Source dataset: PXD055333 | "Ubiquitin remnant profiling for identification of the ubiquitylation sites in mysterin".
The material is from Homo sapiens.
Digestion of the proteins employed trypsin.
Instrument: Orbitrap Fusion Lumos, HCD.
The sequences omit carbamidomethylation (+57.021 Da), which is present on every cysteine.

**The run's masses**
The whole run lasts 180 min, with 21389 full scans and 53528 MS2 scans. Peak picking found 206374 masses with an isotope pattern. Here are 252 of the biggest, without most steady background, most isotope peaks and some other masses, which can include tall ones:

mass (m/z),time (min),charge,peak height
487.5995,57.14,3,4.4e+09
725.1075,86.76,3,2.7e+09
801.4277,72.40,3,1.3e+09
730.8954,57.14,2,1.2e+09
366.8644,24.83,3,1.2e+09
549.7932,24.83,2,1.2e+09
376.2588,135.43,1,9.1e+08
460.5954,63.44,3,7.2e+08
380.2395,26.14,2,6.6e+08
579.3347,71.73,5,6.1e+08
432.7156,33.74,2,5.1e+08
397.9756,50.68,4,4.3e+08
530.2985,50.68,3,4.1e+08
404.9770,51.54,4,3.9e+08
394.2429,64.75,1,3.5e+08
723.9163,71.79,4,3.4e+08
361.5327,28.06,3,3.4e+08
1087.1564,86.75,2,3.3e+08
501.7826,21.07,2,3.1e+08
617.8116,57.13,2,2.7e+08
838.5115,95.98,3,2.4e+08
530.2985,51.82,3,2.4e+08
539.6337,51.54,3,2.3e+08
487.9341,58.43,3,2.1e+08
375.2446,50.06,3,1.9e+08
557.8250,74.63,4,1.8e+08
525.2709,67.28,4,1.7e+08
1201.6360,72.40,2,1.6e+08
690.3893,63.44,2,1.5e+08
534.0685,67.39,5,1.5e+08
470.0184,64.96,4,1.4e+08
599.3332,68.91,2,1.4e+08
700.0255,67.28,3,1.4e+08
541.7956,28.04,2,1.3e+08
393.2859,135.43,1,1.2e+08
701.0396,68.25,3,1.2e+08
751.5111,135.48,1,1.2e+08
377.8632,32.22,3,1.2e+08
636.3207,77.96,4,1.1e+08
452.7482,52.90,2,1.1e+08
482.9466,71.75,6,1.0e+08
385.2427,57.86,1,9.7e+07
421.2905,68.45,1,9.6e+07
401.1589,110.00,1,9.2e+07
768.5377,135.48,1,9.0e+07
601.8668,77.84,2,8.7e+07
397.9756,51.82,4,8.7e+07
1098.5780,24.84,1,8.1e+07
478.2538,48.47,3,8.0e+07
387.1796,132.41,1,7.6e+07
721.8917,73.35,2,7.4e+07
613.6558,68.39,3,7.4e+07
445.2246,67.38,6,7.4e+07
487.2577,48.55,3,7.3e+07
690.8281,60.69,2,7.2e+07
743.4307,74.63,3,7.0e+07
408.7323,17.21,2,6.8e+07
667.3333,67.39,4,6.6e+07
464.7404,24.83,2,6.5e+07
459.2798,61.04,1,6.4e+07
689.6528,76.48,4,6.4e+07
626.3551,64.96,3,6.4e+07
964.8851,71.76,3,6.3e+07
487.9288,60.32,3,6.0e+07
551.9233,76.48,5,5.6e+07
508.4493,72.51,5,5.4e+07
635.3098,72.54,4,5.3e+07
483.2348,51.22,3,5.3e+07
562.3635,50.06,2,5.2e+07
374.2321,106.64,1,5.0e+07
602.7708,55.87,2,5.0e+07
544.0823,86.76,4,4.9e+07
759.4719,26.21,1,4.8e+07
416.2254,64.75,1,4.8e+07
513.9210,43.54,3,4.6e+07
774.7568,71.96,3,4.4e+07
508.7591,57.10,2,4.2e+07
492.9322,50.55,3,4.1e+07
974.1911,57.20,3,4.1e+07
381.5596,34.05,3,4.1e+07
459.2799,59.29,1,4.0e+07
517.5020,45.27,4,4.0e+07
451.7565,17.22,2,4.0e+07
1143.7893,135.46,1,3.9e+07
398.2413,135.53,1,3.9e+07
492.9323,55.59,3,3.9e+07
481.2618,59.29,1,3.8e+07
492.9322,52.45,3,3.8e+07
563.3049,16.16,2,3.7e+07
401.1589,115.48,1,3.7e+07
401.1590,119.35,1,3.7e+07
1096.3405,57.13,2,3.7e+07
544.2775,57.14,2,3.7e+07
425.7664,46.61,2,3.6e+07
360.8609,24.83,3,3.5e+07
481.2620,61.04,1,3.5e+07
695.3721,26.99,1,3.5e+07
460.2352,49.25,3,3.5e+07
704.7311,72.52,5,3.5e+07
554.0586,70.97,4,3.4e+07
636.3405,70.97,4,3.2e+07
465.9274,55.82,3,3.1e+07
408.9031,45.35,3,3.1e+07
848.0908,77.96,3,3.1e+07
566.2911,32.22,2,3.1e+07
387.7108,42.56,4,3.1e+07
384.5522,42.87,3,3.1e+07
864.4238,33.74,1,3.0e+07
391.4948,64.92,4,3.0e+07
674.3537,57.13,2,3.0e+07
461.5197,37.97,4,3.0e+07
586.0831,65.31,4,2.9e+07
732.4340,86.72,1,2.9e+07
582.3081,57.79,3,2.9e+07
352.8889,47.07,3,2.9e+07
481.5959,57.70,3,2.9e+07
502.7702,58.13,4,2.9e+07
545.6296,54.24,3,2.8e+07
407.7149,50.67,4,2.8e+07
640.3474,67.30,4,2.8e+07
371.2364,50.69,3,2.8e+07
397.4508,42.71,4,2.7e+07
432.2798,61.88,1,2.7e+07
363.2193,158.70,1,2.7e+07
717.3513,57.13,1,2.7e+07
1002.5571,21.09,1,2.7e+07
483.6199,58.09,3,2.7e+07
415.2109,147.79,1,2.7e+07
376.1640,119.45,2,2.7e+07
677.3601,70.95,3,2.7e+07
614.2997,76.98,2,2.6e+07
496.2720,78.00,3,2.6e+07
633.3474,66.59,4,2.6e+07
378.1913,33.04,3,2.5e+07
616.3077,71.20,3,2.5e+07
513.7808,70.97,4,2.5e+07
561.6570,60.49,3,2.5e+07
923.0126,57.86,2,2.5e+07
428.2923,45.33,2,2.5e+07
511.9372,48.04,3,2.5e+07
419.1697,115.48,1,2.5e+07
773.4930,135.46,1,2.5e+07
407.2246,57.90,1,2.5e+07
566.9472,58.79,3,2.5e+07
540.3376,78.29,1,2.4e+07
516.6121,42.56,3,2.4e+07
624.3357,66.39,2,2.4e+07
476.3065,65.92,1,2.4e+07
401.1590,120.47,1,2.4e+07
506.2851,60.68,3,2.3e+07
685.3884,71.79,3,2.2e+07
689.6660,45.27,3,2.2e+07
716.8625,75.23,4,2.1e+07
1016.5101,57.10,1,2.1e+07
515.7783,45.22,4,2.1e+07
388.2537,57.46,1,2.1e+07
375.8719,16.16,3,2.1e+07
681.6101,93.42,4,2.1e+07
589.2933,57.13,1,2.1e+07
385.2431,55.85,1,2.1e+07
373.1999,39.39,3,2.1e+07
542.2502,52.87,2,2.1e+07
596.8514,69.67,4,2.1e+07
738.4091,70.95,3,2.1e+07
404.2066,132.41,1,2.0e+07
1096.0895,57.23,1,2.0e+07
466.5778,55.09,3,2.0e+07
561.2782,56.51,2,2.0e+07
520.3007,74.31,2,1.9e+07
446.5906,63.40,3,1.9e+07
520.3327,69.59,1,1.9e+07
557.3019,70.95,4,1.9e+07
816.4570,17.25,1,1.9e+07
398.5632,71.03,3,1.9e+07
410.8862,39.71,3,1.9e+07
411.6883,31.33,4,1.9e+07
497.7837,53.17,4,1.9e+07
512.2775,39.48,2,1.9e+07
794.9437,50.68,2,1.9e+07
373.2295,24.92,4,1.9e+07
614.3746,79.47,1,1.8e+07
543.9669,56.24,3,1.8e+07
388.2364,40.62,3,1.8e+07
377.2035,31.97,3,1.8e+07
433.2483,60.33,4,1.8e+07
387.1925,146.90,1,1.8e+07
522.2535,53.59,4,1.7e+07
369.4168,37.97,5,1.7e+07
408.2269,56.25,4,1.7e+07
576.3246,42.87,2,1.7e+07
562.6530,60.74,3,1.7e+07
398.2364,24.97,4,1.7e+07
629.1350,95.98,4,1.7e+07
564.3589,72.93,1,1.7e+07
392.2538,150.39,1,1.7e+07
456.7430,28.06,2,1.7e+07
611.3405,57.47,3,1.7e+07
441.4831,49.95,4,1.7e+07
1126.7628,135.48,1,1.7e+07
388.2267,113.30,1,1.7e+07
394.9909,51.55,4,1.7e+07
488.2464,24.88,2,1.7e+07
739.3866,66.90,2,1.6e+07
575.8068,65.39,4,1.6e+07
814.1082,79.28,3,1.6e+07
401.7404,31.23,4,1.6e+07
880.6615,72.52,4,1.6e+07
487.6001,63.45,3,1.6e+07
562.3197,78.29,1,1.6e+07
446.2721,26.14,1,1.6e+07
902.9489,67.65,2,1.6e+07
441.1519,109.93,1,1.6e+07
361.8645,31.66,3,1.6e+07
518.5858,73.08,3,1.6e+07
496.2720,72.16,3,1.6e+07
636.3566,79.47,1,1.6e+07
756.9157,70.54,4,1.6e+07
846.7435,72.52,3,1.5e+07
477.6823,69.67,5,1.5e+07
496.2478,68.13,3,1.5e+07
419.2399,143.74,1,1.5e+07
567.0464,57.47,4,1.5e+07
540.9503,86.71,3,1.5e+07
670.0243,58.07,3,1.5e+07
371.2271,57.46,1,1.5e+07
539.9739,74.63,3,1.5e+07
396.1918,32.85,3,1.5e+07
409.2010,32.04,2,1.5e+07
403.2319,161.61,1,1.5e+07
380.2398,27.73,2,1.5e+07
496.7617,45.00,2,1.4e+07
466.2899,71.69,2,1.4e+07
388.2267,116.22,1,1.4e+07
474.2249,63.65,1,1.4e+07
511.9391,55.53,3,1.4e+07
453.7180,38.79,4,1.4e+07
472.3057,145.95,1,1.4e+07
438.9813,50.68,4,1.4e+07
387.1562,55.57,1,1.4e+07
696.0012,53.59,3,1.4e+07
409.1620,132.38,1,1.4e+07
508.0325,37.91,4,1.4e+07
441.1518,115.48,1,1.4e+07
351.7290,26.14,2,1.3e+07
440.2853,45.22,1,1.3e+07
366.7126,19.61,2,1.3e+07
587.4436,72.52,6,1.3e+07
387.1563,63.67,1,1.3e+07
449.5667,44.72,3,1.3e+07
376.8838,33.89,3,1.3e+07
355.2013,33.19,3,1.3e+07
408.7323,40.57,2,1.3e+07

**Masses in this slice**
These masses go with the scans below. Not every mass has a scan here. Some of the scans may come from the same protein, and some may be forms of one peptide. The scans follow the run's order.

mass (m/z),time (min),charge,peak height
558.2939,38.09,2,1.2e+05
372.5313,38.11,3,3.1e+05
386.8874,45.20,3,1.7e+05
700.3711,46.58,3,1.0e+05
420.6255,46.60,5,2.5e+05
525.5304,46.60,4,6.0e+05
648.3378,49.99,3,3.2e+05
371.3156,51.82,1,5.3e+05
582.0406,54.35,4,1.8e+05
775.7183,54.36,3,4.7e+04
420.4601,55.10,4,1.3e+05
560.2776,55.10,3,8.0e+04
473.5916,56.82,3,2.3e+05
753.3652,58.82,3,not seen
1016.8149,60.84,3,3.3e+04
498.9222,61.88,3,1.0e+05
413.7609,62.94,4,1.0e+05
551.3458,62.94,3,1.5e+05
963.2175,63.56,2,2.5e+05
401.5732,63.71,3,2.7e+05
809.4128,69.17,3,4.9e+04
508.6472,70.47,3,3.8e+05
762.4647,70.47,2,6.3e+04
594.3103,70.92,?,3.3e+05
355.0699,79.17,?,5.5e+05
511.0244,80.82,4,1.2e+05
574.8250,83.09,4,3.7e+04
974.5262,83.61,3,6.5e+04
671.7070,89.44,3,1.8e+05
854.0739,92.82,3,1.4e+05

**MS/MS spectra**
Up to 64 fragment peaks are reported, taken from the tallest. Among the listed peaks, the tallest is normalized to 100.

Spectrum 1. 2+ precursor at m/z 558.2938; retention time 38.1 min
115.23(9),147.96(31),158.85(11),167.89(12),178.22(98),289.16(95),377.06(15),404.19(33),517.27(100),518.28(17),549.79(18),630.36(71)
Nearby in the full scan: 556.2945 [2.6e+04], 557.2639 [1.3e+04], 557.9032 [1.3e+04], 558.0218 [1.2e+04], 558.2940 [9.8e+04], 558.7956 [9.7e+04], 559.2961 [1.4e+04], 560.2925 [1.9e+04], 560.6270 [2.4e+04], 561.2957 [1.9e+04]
Rank 1: GDAK[+114.0429]ILDNR (confident, 99%)
Fragment matches:
| m/z | ion |
|---|---|
| 289.16 | y_2 |
| 404.19 | y_3 |
| 517.27 | y_4 |
| 549.79 | precursor-NH3 2+ |
| 630.36 | y_5 |

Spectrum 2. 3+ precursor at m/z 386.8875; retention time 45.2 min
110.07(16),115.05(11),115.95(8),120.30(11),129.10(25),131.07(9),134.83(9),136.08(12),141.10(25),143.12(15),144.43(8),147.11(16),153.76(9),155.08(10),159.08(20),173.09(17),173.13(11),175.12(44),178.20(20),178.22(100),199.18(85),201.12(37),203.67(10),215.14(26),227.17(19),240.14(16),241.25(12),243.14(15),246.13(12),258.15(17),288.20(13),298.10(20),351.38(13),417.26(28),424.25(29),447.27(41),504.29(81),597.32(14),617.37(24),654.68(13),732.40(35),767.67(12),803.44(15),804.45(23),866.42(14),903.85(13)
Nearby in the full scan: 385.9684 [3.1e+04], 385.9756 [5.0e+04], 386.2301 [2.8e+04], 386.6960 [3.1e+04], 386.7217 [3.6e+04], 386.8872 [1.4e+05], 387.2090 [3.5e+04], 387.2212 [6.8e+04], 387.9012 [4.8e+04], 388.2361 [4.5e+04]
Rank 1: LIEADISK[+114.0429]R (confident, 99%)
Fragment matches:
| m/z | ion |
|---|---|
| 175.12 | y_1 |
| 199.18 | a_2 |
| 227.17 | b_2 |
| 417.26 | y_2 |
| 504.29 | y_3 |
| 617.37 | y_4 |
| 732.40 | y_5 |
| 803.44 | y_6 |

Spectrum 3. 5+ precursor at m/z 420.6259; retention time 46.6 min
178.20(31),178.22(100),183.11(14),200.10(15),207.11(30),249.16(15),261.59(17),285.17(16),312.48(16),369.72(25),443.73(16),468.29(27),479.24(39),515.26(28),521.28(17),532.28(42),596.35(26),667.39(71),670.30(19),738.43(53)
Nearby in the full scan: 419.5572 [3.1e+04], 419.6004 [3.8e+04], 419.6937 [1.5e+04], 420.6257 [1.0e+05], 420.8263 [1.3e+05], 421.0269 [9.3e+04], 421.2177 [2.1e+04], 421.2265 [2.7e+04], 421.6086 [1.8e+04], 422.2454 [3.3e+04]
Rank 1: RQETK[+114.0429]EAQLYAAQAHLK (fairly confident, 90%)
Fragment matches:
| m/z | ion |
|---|---|
| 200.10 | int AQ |
| 285.17 | b_2 |
| 369.72 | y_7 2+ |
| 468.29 | y_4 |
| 479.24 | b_7 2+ |
| 515.26 | b_4 |
| 596.35 | y_5 |
| 667.39 | y_6 |
| 738.43 | y_7 |

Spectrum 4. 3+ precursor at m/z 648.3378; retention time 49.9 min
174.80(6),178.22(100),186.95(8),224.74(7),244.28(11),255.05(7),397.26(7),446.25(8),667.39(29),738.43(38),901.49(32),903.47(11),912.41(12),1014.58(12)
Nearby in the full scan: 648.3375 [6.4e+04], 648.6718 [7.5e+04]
Rank 1: QETK[+114.0429]EAQLYAAQAHLK (fairly confident, 90%)
Fragment matches:
| m/z | ion |
|---|---|
| 397.26 | y_3 |
| 667.39 | y_6 |
| 738.43 | y_7 |
| 901.49 | y_8 |
| 912.41 | b_7-NH3 |
| 1014.58 | y_9 |

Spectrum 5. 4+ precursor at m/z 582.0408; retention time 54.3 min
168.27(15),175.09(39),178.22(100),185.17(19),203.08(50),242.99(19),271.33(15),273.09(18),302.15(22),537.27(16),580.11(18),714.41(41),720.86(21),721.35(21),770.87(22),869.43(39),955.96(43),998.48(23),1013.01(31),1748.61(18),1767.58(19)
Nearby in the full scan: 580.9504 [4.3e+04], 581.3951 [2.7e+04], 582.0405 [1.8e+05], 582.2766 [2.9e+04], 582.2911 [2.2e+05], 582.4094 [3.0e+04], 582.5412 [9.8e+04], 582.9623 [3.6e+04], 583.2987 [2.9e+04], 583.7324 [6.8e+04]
Rank 1: MAVLNEQVK[+114.0429]EAEGSSAEYKK (fairly confident, 90%)
Fragment matches:
| m/z | ion |
|---|---|
| 175.09 | a_2 |
| 203.08 | b_2 |
| 302.15 | b_3 |
| 720.86 | y_12 2+ |
| 869.43 | y_8 |
| 955.96 | y_16 2+ |
| 998.48 | y_9 |

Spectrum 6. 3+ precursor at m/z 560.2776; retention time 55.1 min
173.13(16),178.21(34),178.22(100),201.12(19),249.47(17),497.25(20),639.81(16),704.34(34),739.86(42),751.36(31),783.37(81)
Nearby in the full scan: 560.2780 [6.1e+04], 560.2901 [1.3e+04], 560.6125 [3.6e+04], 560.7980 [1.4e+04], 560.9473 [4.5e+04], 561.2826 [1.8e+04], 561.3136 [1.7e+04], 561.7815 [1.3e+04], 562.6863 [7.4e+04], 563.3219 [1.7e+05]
Rank 1: ISAEDGLK[+114.0429]HEYFR (confident, 99%)
Fragment matches:
| m/z | ion |
|---|---|
| 173.13 | a_2 |
| 201.12 | b_2 |
| 497.25 | y_6 2+ |
| 639.81 | y_9 2+ |
| 704.34 | y_10 2+ |
| 739.86 | y_11 2+ |
| 751.36 | y_5 |
| 783.37 | y_12 2+ |

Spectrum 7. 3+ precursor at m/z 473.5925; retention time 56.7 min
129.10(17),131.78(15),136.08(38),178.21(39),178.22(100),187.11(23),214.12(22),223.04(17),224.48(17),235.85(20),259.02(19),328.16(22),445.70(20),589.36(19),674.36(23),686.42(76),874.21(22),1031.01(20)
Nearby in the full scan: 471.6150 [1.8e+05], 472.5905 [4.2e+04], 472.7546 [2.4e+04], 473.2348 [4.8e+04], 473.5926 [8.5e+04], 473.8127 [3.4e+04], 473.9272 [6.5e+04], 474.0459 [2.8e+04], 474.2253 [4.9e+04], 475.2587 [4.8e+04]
Rank 1: NVNYEIPSLK[+114.0429]K (fairly confident, 85%); or another sequence or form (doubtful, 15%)
Fragment matches:
| m/z | ion |
|---|---|
| 129.10 | y_1-H2O |
| 136.08 | imm(Y) |
| 214.12 | b_2 |
| 328.16 | b_3 |
| 589.36 | y_4 |
| 686.42 | y_5 |

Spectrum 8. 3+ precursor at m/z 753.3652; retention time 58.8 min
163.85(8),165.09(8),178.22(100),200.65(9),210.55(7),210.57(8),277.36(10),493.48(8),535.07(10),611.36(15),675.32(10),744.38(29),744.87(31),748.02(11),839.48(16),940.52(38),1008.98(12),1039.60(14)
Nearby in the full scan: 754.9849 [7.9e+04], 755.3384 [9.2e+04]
Rank 1: K[+114.0429]PTDGASSSNCVTDISHLVR (fairly confident, 90%)
Fragment matches:
| m/z | ion |
|---|---|
| 611.36 | y_5 |
| 744.38 | y_13 2+ |
| 744.87 | y_13 2+ isotope |
| 839.48 | y_7 |
| 940.52 | y_8 |
| 1039.60 | y_9 |

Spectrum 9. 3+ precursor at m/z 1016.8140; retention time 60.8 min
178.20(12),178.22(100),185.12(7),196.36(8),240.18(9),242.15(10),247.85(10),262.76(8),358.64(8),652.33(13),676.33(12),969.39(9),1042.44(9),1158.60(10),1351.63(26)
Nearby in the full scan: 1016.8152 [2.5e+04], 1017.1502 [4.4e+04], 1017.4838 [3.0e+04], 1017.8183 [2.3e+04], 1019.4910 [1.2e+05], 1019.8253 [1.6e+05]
Rank 1: IQVSSEK[+114.0429]EAAPDAGAEPITADSDPAYSSK (tentative, 60%); or another sequence or form (tentative, 40%)
Fragment matches:
| m/z | ion |
|---|---|
| 242.15 | b_2 |
| 652.33 | y_6 |
| 676.33 | y_13 2+ |
| 1351.63 | y_13 |

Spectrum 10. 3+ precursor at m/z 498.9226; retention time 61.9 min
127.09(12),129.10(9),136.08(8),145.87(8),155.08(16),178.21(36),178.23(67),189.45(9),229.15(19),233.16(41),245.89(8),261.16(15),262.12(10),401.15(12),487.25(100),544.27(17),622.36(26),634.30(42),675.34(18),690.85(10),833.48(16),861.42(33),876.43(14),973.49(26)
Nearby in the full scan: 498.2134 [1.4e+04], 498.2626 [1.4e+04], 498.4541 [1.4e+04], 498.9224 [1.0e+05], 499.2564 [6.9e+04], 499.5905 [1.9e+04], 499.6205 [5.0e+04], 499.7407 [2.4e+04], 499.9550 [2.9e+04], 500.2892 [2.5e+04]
Rank 1: FLFNPK[+114.0429]GECIR (confident, 99%)
Fragment matches:
| m/z | ion |
|---|---|
| 233.16 | a_2 |
| 261.16 | b_2 |
| 487.25 | y_7 2+ |
| 544.27 | y_8 2+ |
| 634.30 | y_5 |
| 876.43 | y_6 |
| 973.49 | y_7 |

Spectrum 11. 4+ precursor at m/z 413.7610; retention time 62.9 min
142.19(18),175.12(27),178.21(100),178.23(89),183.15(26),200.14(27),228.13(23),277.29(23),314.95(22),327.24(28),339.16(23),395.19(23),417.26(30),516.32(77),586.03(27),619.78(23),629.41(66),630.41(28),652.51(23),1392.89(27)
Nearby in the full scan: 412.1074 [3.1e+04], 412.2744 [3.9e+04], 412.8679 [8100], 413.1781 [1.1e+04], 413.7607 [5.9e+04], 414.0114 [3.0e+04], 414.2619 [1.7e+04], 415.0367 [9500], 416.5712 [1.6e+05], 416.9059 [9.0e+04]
Rank 1: KVVVEQLNLLVK[+114.0429]R (fairly confident, 90%)
Fragment matches:
| m/z | ion |
|---|---|
| 175.12 | y_1 |
| 327.24 | b_3 |
| 417.26 | y_2 |
| 516.32 | y_3 |
| 629.41 | y_4 |

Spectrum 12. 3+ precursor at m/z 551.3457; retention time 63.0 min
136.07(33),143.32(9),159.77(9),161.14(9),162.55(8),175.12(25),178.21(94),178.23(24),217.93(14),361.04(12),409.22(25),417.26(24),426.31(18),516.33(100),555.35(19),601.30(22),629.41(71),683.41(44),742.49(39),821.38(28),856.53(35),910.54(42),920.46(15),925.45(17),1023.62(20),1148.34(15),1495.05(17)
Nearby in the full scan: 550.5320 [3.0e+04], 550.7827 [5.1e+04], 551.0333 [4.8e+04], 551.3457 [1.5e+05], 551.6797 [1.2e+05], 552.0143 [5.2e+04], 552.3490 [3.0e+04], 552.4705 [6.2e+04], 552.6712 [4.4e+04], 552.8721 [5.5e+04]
Same neutral mass as scan 11, at another charge and at about the same time. Shared peaks include scan 11's y_1, y_2, y_3 and y_4.
Rank 1: KVVVEQLNLLVK[+114.0429]R (confident, 99%)
Fragment matches:
| m/z | ion |
|---|---|
| 175.12 | y_1 |
| 417.26 | y_2 |
| 426.31 | b_4 |
| 516.33 | y_3 |
| 555.35 | b_5 |
| 629.41 | y_4 |
| 683.41 | b_6 |
| 742.49 | y_5 |
| 856.53 | y_6 |
| 910.54 | b_8 |
| 1023.62 | b_9 |

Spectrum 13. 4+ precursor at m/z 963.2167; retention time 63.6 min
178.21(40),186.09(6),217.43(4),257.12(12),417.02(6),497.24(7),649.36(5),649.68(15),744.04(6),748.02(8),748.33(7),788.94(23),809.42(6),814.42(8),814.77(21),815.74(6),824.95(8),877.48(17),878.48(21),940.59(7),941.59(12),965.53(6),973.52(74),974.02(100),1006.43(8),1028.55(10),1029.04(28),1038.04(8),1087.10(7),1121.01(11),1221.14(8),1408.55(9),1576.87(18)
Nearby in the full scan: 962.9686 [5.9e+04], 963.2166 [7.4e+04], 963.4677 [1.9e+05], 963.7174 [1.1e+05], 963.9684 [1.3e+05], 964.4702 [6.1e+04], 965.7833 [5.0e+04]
Rank 1: no reliable match

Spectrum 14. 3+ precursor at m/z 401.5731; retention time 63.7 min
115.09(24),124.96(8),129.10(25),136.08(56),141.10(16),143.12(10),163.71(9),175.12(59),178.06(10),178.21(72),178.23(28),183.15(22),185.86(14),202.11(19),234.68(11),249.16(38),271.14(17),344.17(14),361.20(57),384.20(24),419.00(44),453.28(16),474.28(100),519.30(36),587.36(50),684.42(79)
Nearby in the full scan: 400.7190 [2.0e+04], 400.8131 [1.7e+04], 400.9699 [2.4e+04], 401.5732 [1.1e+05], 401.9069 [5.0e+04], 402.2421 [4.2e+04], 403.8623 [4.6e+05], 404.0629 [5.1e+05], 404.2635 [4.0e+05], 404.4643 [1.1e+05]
Rank 1: LYK[+114.0429]PILWR (confident, 99%)
Fragment matches:
| m/z | ion |
|---|---|
| 136.08 | imm(Y) |
| 175.12 | y_1 |
| 249.16 | a_2 |
| 344.17 | y_2-NH3 |
| 361.20 | y_2 |
| 453.28 | int K[+114.0429]PI |
| 474.28 | y_3 |
| 519.30 | b_3 |
| 684.42 | y_5 |

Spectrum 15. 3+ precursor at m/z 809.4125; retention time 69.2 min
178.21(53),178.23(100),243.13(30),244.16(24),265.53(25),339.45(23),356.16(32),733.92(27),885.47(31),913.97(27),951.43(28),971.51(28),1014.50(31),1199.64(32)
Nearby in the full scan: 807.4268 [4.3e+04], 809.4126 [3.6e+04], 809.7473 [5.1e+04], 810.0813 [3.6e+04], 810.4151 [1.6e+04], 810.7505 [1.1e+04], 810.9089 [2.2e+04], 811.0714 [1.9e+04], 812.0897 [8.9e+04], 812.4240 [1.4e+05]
Rank 1: ELMVQK[+114.0429]QQEALEEQAALEPK (fairly confident, 90%)
Fragment matches:
| m/z | ion |
|---|---|
| 243.13 | b_2 |
| 244.16 | y_2 |
| 356.16 | b_3-H2O |
| 885.47 | y_8 |
| 971.51 | b_7 |
| 1014.50 | y_9 |

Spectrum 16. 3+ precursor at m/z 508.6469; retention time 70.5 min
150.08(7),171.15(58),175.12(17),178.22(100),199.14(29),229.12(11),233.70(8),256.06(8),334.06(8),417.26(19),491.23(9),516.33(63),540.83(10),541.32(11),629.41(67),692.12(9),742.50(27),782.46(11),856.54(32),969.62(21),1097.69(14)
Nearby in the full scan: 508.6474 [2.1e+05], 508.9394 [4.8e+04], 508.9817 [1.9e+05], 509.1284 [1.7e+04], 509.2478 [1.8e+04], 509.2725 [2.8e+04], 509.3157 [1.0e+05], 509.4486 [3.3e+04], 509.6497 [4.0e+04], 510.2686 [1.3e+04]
Compared with scan 11, the neutral mass is about 128.10 Da lighter. The peaks in common include that scan's y_1, y_2, y_3 and y_4. Moved by the same mass: that scan's b_3 to 199.14 (b_2 here).
Rank 1: VVVEQLNLLVK[+114.0429]R (confident, 99%)
Fragment matches:
| m/z | ion |
|---|---|
| 171.15 | a_2 |
| 175.12 | y_1 |
| 199.14 | b_2 |
| 229.12 | int VE |
| 417.26 | y_2 |
| 516.33 | y_3 |
| 540.83 | y_8-NH3 2+ |
| 629.41 | y_4 |
| 742.50 | y_5 |
| 856.54 | y_6 |
| 969.62 | y_7 |
| 1097.69 | y_8 |

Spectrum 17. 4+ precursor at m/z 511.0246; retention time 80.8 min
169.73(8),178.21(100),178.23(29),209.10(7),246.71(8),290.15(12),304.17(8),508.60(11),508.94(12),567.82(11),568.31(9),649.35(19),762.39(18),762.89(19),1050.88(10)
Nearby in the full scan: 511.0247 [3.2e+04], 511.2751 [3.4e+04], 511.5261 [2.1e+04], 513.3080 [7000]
Rank 1: FASVLPEYLK[+114.0429]VFKDDR (tentative, 60%); or FASVLPEYLKVFK[+114.0429]DDR (doubtful, 30%)
The peaks do not settle the modification site.
Fragment matches for the first candidate:
| m/z | ion |
|---|---|
| 290.15 | y_2 |
| 508.60 | y_11 3+ |
| 508.94 | y_11 3+ isotope |
| 567.82 | y_8 2+ |
| 649.35 | y_9 2+ |
| 762.39 | y_11 2+ |
| 762.89 | y_11 2+ isotope |

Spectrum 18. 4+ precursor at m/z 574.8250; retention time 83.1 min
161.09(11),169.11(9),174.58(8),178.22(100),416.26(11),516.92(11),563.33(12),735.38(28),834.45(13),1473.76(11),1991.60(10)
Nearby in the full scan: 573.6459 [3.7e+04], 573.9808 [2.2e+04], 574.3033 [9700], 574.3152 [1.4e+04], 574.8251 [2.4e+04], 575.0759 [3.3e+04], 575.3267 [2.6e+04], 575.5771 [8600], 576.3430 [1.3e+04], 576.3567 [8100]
Rank 1: TSNLLLSHAGILK[+114.0429]VGDFGLAR (tentative, 60%); or another sequence or form (tentative, 40%)
Fragment matches:
| m/z | ion |
|---|---|
| 161.09 | a_2 |
| 416.26 | y_4 |
| 563.33 | y_5 |
| 735.38 | y_7 |
| 834.45 | y_8 |

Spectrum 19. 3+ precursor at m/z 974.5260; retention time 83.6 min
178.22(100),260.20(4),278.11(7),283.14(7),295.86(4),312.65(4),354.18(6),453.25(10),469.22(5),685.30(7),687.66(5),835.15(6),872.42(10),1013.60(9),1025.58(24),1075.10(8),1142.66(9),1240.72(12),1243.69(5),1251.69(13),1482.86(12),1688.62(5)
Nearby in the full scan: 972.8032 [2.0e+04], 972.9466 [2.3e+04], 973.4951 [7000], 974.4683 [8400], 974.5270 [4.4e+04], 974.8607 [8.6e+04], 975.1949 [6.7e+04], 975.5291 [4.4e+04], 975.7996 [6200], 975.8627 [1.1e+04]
Rank 1: AAYNPGQAVPWNAVK[+114.0429]VQTLSNQPLLK (fairly confident, 90%)
Fragment matches:
| m/z | ion |
|---|---|
| 260.20 | y_2 |
| 283.14 | int PGQ |
| 354.18 | int PGQA |
| 453.25 | int NQPL |
| 469.22 | int PWNA |
| 685.30 | b_7-NH3 |
| 872.42 | b_9 |
| 1013.60 | y_9 |
| 1025.58 | y_17 2+ |
| 1075.10 | y_18 2+ |
| 1240.72 | y_11 |
| 1251.69 | y_22 2+ |
| 1482.86 | y_12 |

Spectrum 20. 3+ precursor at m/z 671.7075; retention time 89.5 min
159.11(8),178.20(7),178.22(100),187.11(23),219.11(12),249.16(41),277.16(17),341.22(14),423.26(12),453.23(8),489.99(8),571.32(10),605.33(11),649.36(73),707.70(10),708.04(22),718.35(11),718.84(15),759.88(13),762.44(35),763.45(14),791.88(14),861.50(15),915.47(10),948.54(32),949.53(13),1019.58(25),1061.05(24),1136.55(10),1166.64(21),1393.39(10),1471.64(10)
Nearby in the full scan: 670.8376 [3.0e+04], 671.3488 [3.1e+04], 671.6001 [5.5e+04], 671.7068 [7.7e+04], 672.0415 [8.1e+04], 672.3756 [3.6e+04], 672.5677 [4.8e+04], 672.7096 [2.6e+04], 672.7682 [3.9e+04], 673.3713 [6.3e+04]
Rank 1: LYTINK[+114.0429]FASVLPEYLK (confident, 99%)
Fragment matches:
| m/z | ion |
|---|---|
| 159.11 | int SV-CO |
| 187.11 | int SV |
| 219.11 | int FA |
| 249.16 | a_2 |
| 277.16 | b_2 |
| 423.26 | y_3 |
| 571.32 | int TINK[+114.0429] |
| 605.33 | b_5 |
| 649.36 | y_5 |
| 762.44 | y_6 |
| 861.50 | y_7 |
| 948.54 | y_8 |
| 1019.58 | y_9 |
| 1166.64 | y_10 |

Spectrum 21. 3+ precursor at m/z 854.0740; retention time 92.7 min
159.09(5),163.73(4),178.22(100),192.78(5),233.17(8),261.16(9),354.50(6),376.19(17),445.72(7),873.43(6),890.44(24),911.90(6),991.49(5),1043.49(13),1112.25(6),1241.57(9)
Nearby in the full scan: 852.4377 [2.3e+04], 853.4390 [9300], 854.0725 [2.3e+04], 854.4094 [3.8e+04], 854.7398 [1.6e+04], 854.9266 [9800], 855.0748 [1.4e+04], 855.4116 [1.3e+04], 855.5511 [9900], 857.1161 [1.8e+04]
Rank 1: FIDVPTLCEMLSYTPSSSK[+114.0429]DR (fairly confident, 90%)
Fragment matches:
| m/z | ion |
|---|---|
| 233.17 | a_2 |
| 261.16 | b_2 |
| 376.19 | b_3 |
| 445.72 | y_7 2+ |
| 890.44 | y_7 |
| 991.49 | y_8 |
| 1043.49 | y_17 2+ |
| 1241.57 | y_10 |

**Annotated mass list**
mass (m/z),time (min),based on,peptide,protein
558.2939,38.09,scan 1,GDAK[+114.0429]ILDNR,MPI
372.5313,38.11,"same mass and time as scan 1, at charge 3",GDAK[+114.0429]ILDNR,MPI
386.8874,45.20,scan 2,LIEADISK[+114.0429]R,CDK5RAP3
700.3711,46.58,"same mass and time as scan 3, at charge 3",RQETK[+114.0429]EAQLYAAQAHLK,NASP
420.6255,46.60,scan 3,RQETK[+114.0429]EAQLYAAQAHLK,NASP
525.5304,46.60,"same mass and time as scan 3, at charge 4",RQETK[+114.0429]EAQLYAAQAHLK,NASP
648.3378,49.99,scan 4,QETK[+114.0429]EAQLYAAQAHLK,NASP
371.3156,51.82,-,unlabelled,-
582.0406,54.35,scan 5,MAVLNEQVK[+114.0429]EAEGSSAEYKK,NASP
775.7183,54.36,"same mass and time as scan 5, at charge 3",MAVLNEQVK[+114.0429]EAEGSSAEYKK,NASP
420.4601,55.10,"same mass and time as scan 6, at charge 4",ISAEDGLK[+114.0429]HEYFR,CDK11A (or a close relative)
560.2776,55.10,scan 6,ISAEDGLK[+114.0429]HEYFR,CDK11A (or a close relative)
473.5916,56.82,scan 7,NVNYEIPSLK[+114.0429]K,CDK5RAP3
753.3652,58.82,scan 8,K[+114.0429]PTDGASSSNCVTDISHLVR,NASP
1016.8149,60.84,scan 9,IQVSSEK[+114.0429]EAAPDAGAEPITADSDPAYSSK (uncertain),"CCAR2, if the peptide is right"
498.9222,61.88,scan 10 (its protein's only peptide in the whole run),FLFNPK[+114.0429]GECIR,WDR45B (rests on one peptide)
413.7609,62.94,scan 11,KVVVEQLNLLVK[+114.0429]R,MPI
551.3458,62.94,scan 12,KVVVEQLNLLVK[+114.0429]R,MPI
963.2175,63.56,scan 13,unlabelled,-
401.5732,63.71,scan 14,LYK[+114.0429]PILWR,NCAPG2
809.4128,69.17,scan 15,ELMVQK[+114.0429]QQEALEEQAALEPK,CDK5RAP3
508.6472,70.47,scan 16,VVVEQLNLLVK[+114.0429]R,MPI
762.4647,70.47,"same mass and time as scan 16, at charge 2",VVVEQLNLLVK[+114.0429]R,MPI
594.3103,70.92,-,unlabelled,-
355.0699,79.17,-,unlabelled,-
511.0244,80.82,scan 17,FASVLPEYLK[+114.0429]VFKDDR (site uncertain),NCAPG2
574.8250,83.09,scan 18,TSNLLLSHAGILK[+114.0429]VGDFGLAR (uncertain),"CDK11A (or a close relative), if the peptide is right"
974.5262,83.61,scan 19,AAYNPGQAVPWNAVK[+114.0429]VQTLSNQPLLK,CCAR2
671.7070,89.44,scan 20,LYTINK[+114.0429]FASVLPEYLK,NCAPG2
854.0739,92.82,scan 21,FIDVPTLCEMLSYTPSSSK[+114.0429]DR,MPI

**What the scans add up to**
- Scans 1, 11, 12, 16 and 21: 4 peptides of Mannose-6-phosphate isomerase (MPI, P34949). These scans cover residues 57-65, 207-219 and 302-322 of its 423 residues.
- Scans 2, 7 and 15: 3 peptides of CDK5 regulatory subunit-associated protein 3 (CDK5RAP3, Q96JB5). These scans cover residues 121-131, 452-471 and 485-493 of its 506 residues.
- Scans 3, 4, 5 and 8: 4 peptides of Nuclear autoantigenic sperm protein (NASP, P49321). These scans cover residues 531-547, 618-637 and 698-717 of its 788 residues.
- Scans 14, 17 and 20: 3 peptides of Condensin-2 complex subunit G2 (NCAPG2, Q86XI2). These scans cover residues 330-337 and 645-666 of its 1143 residues.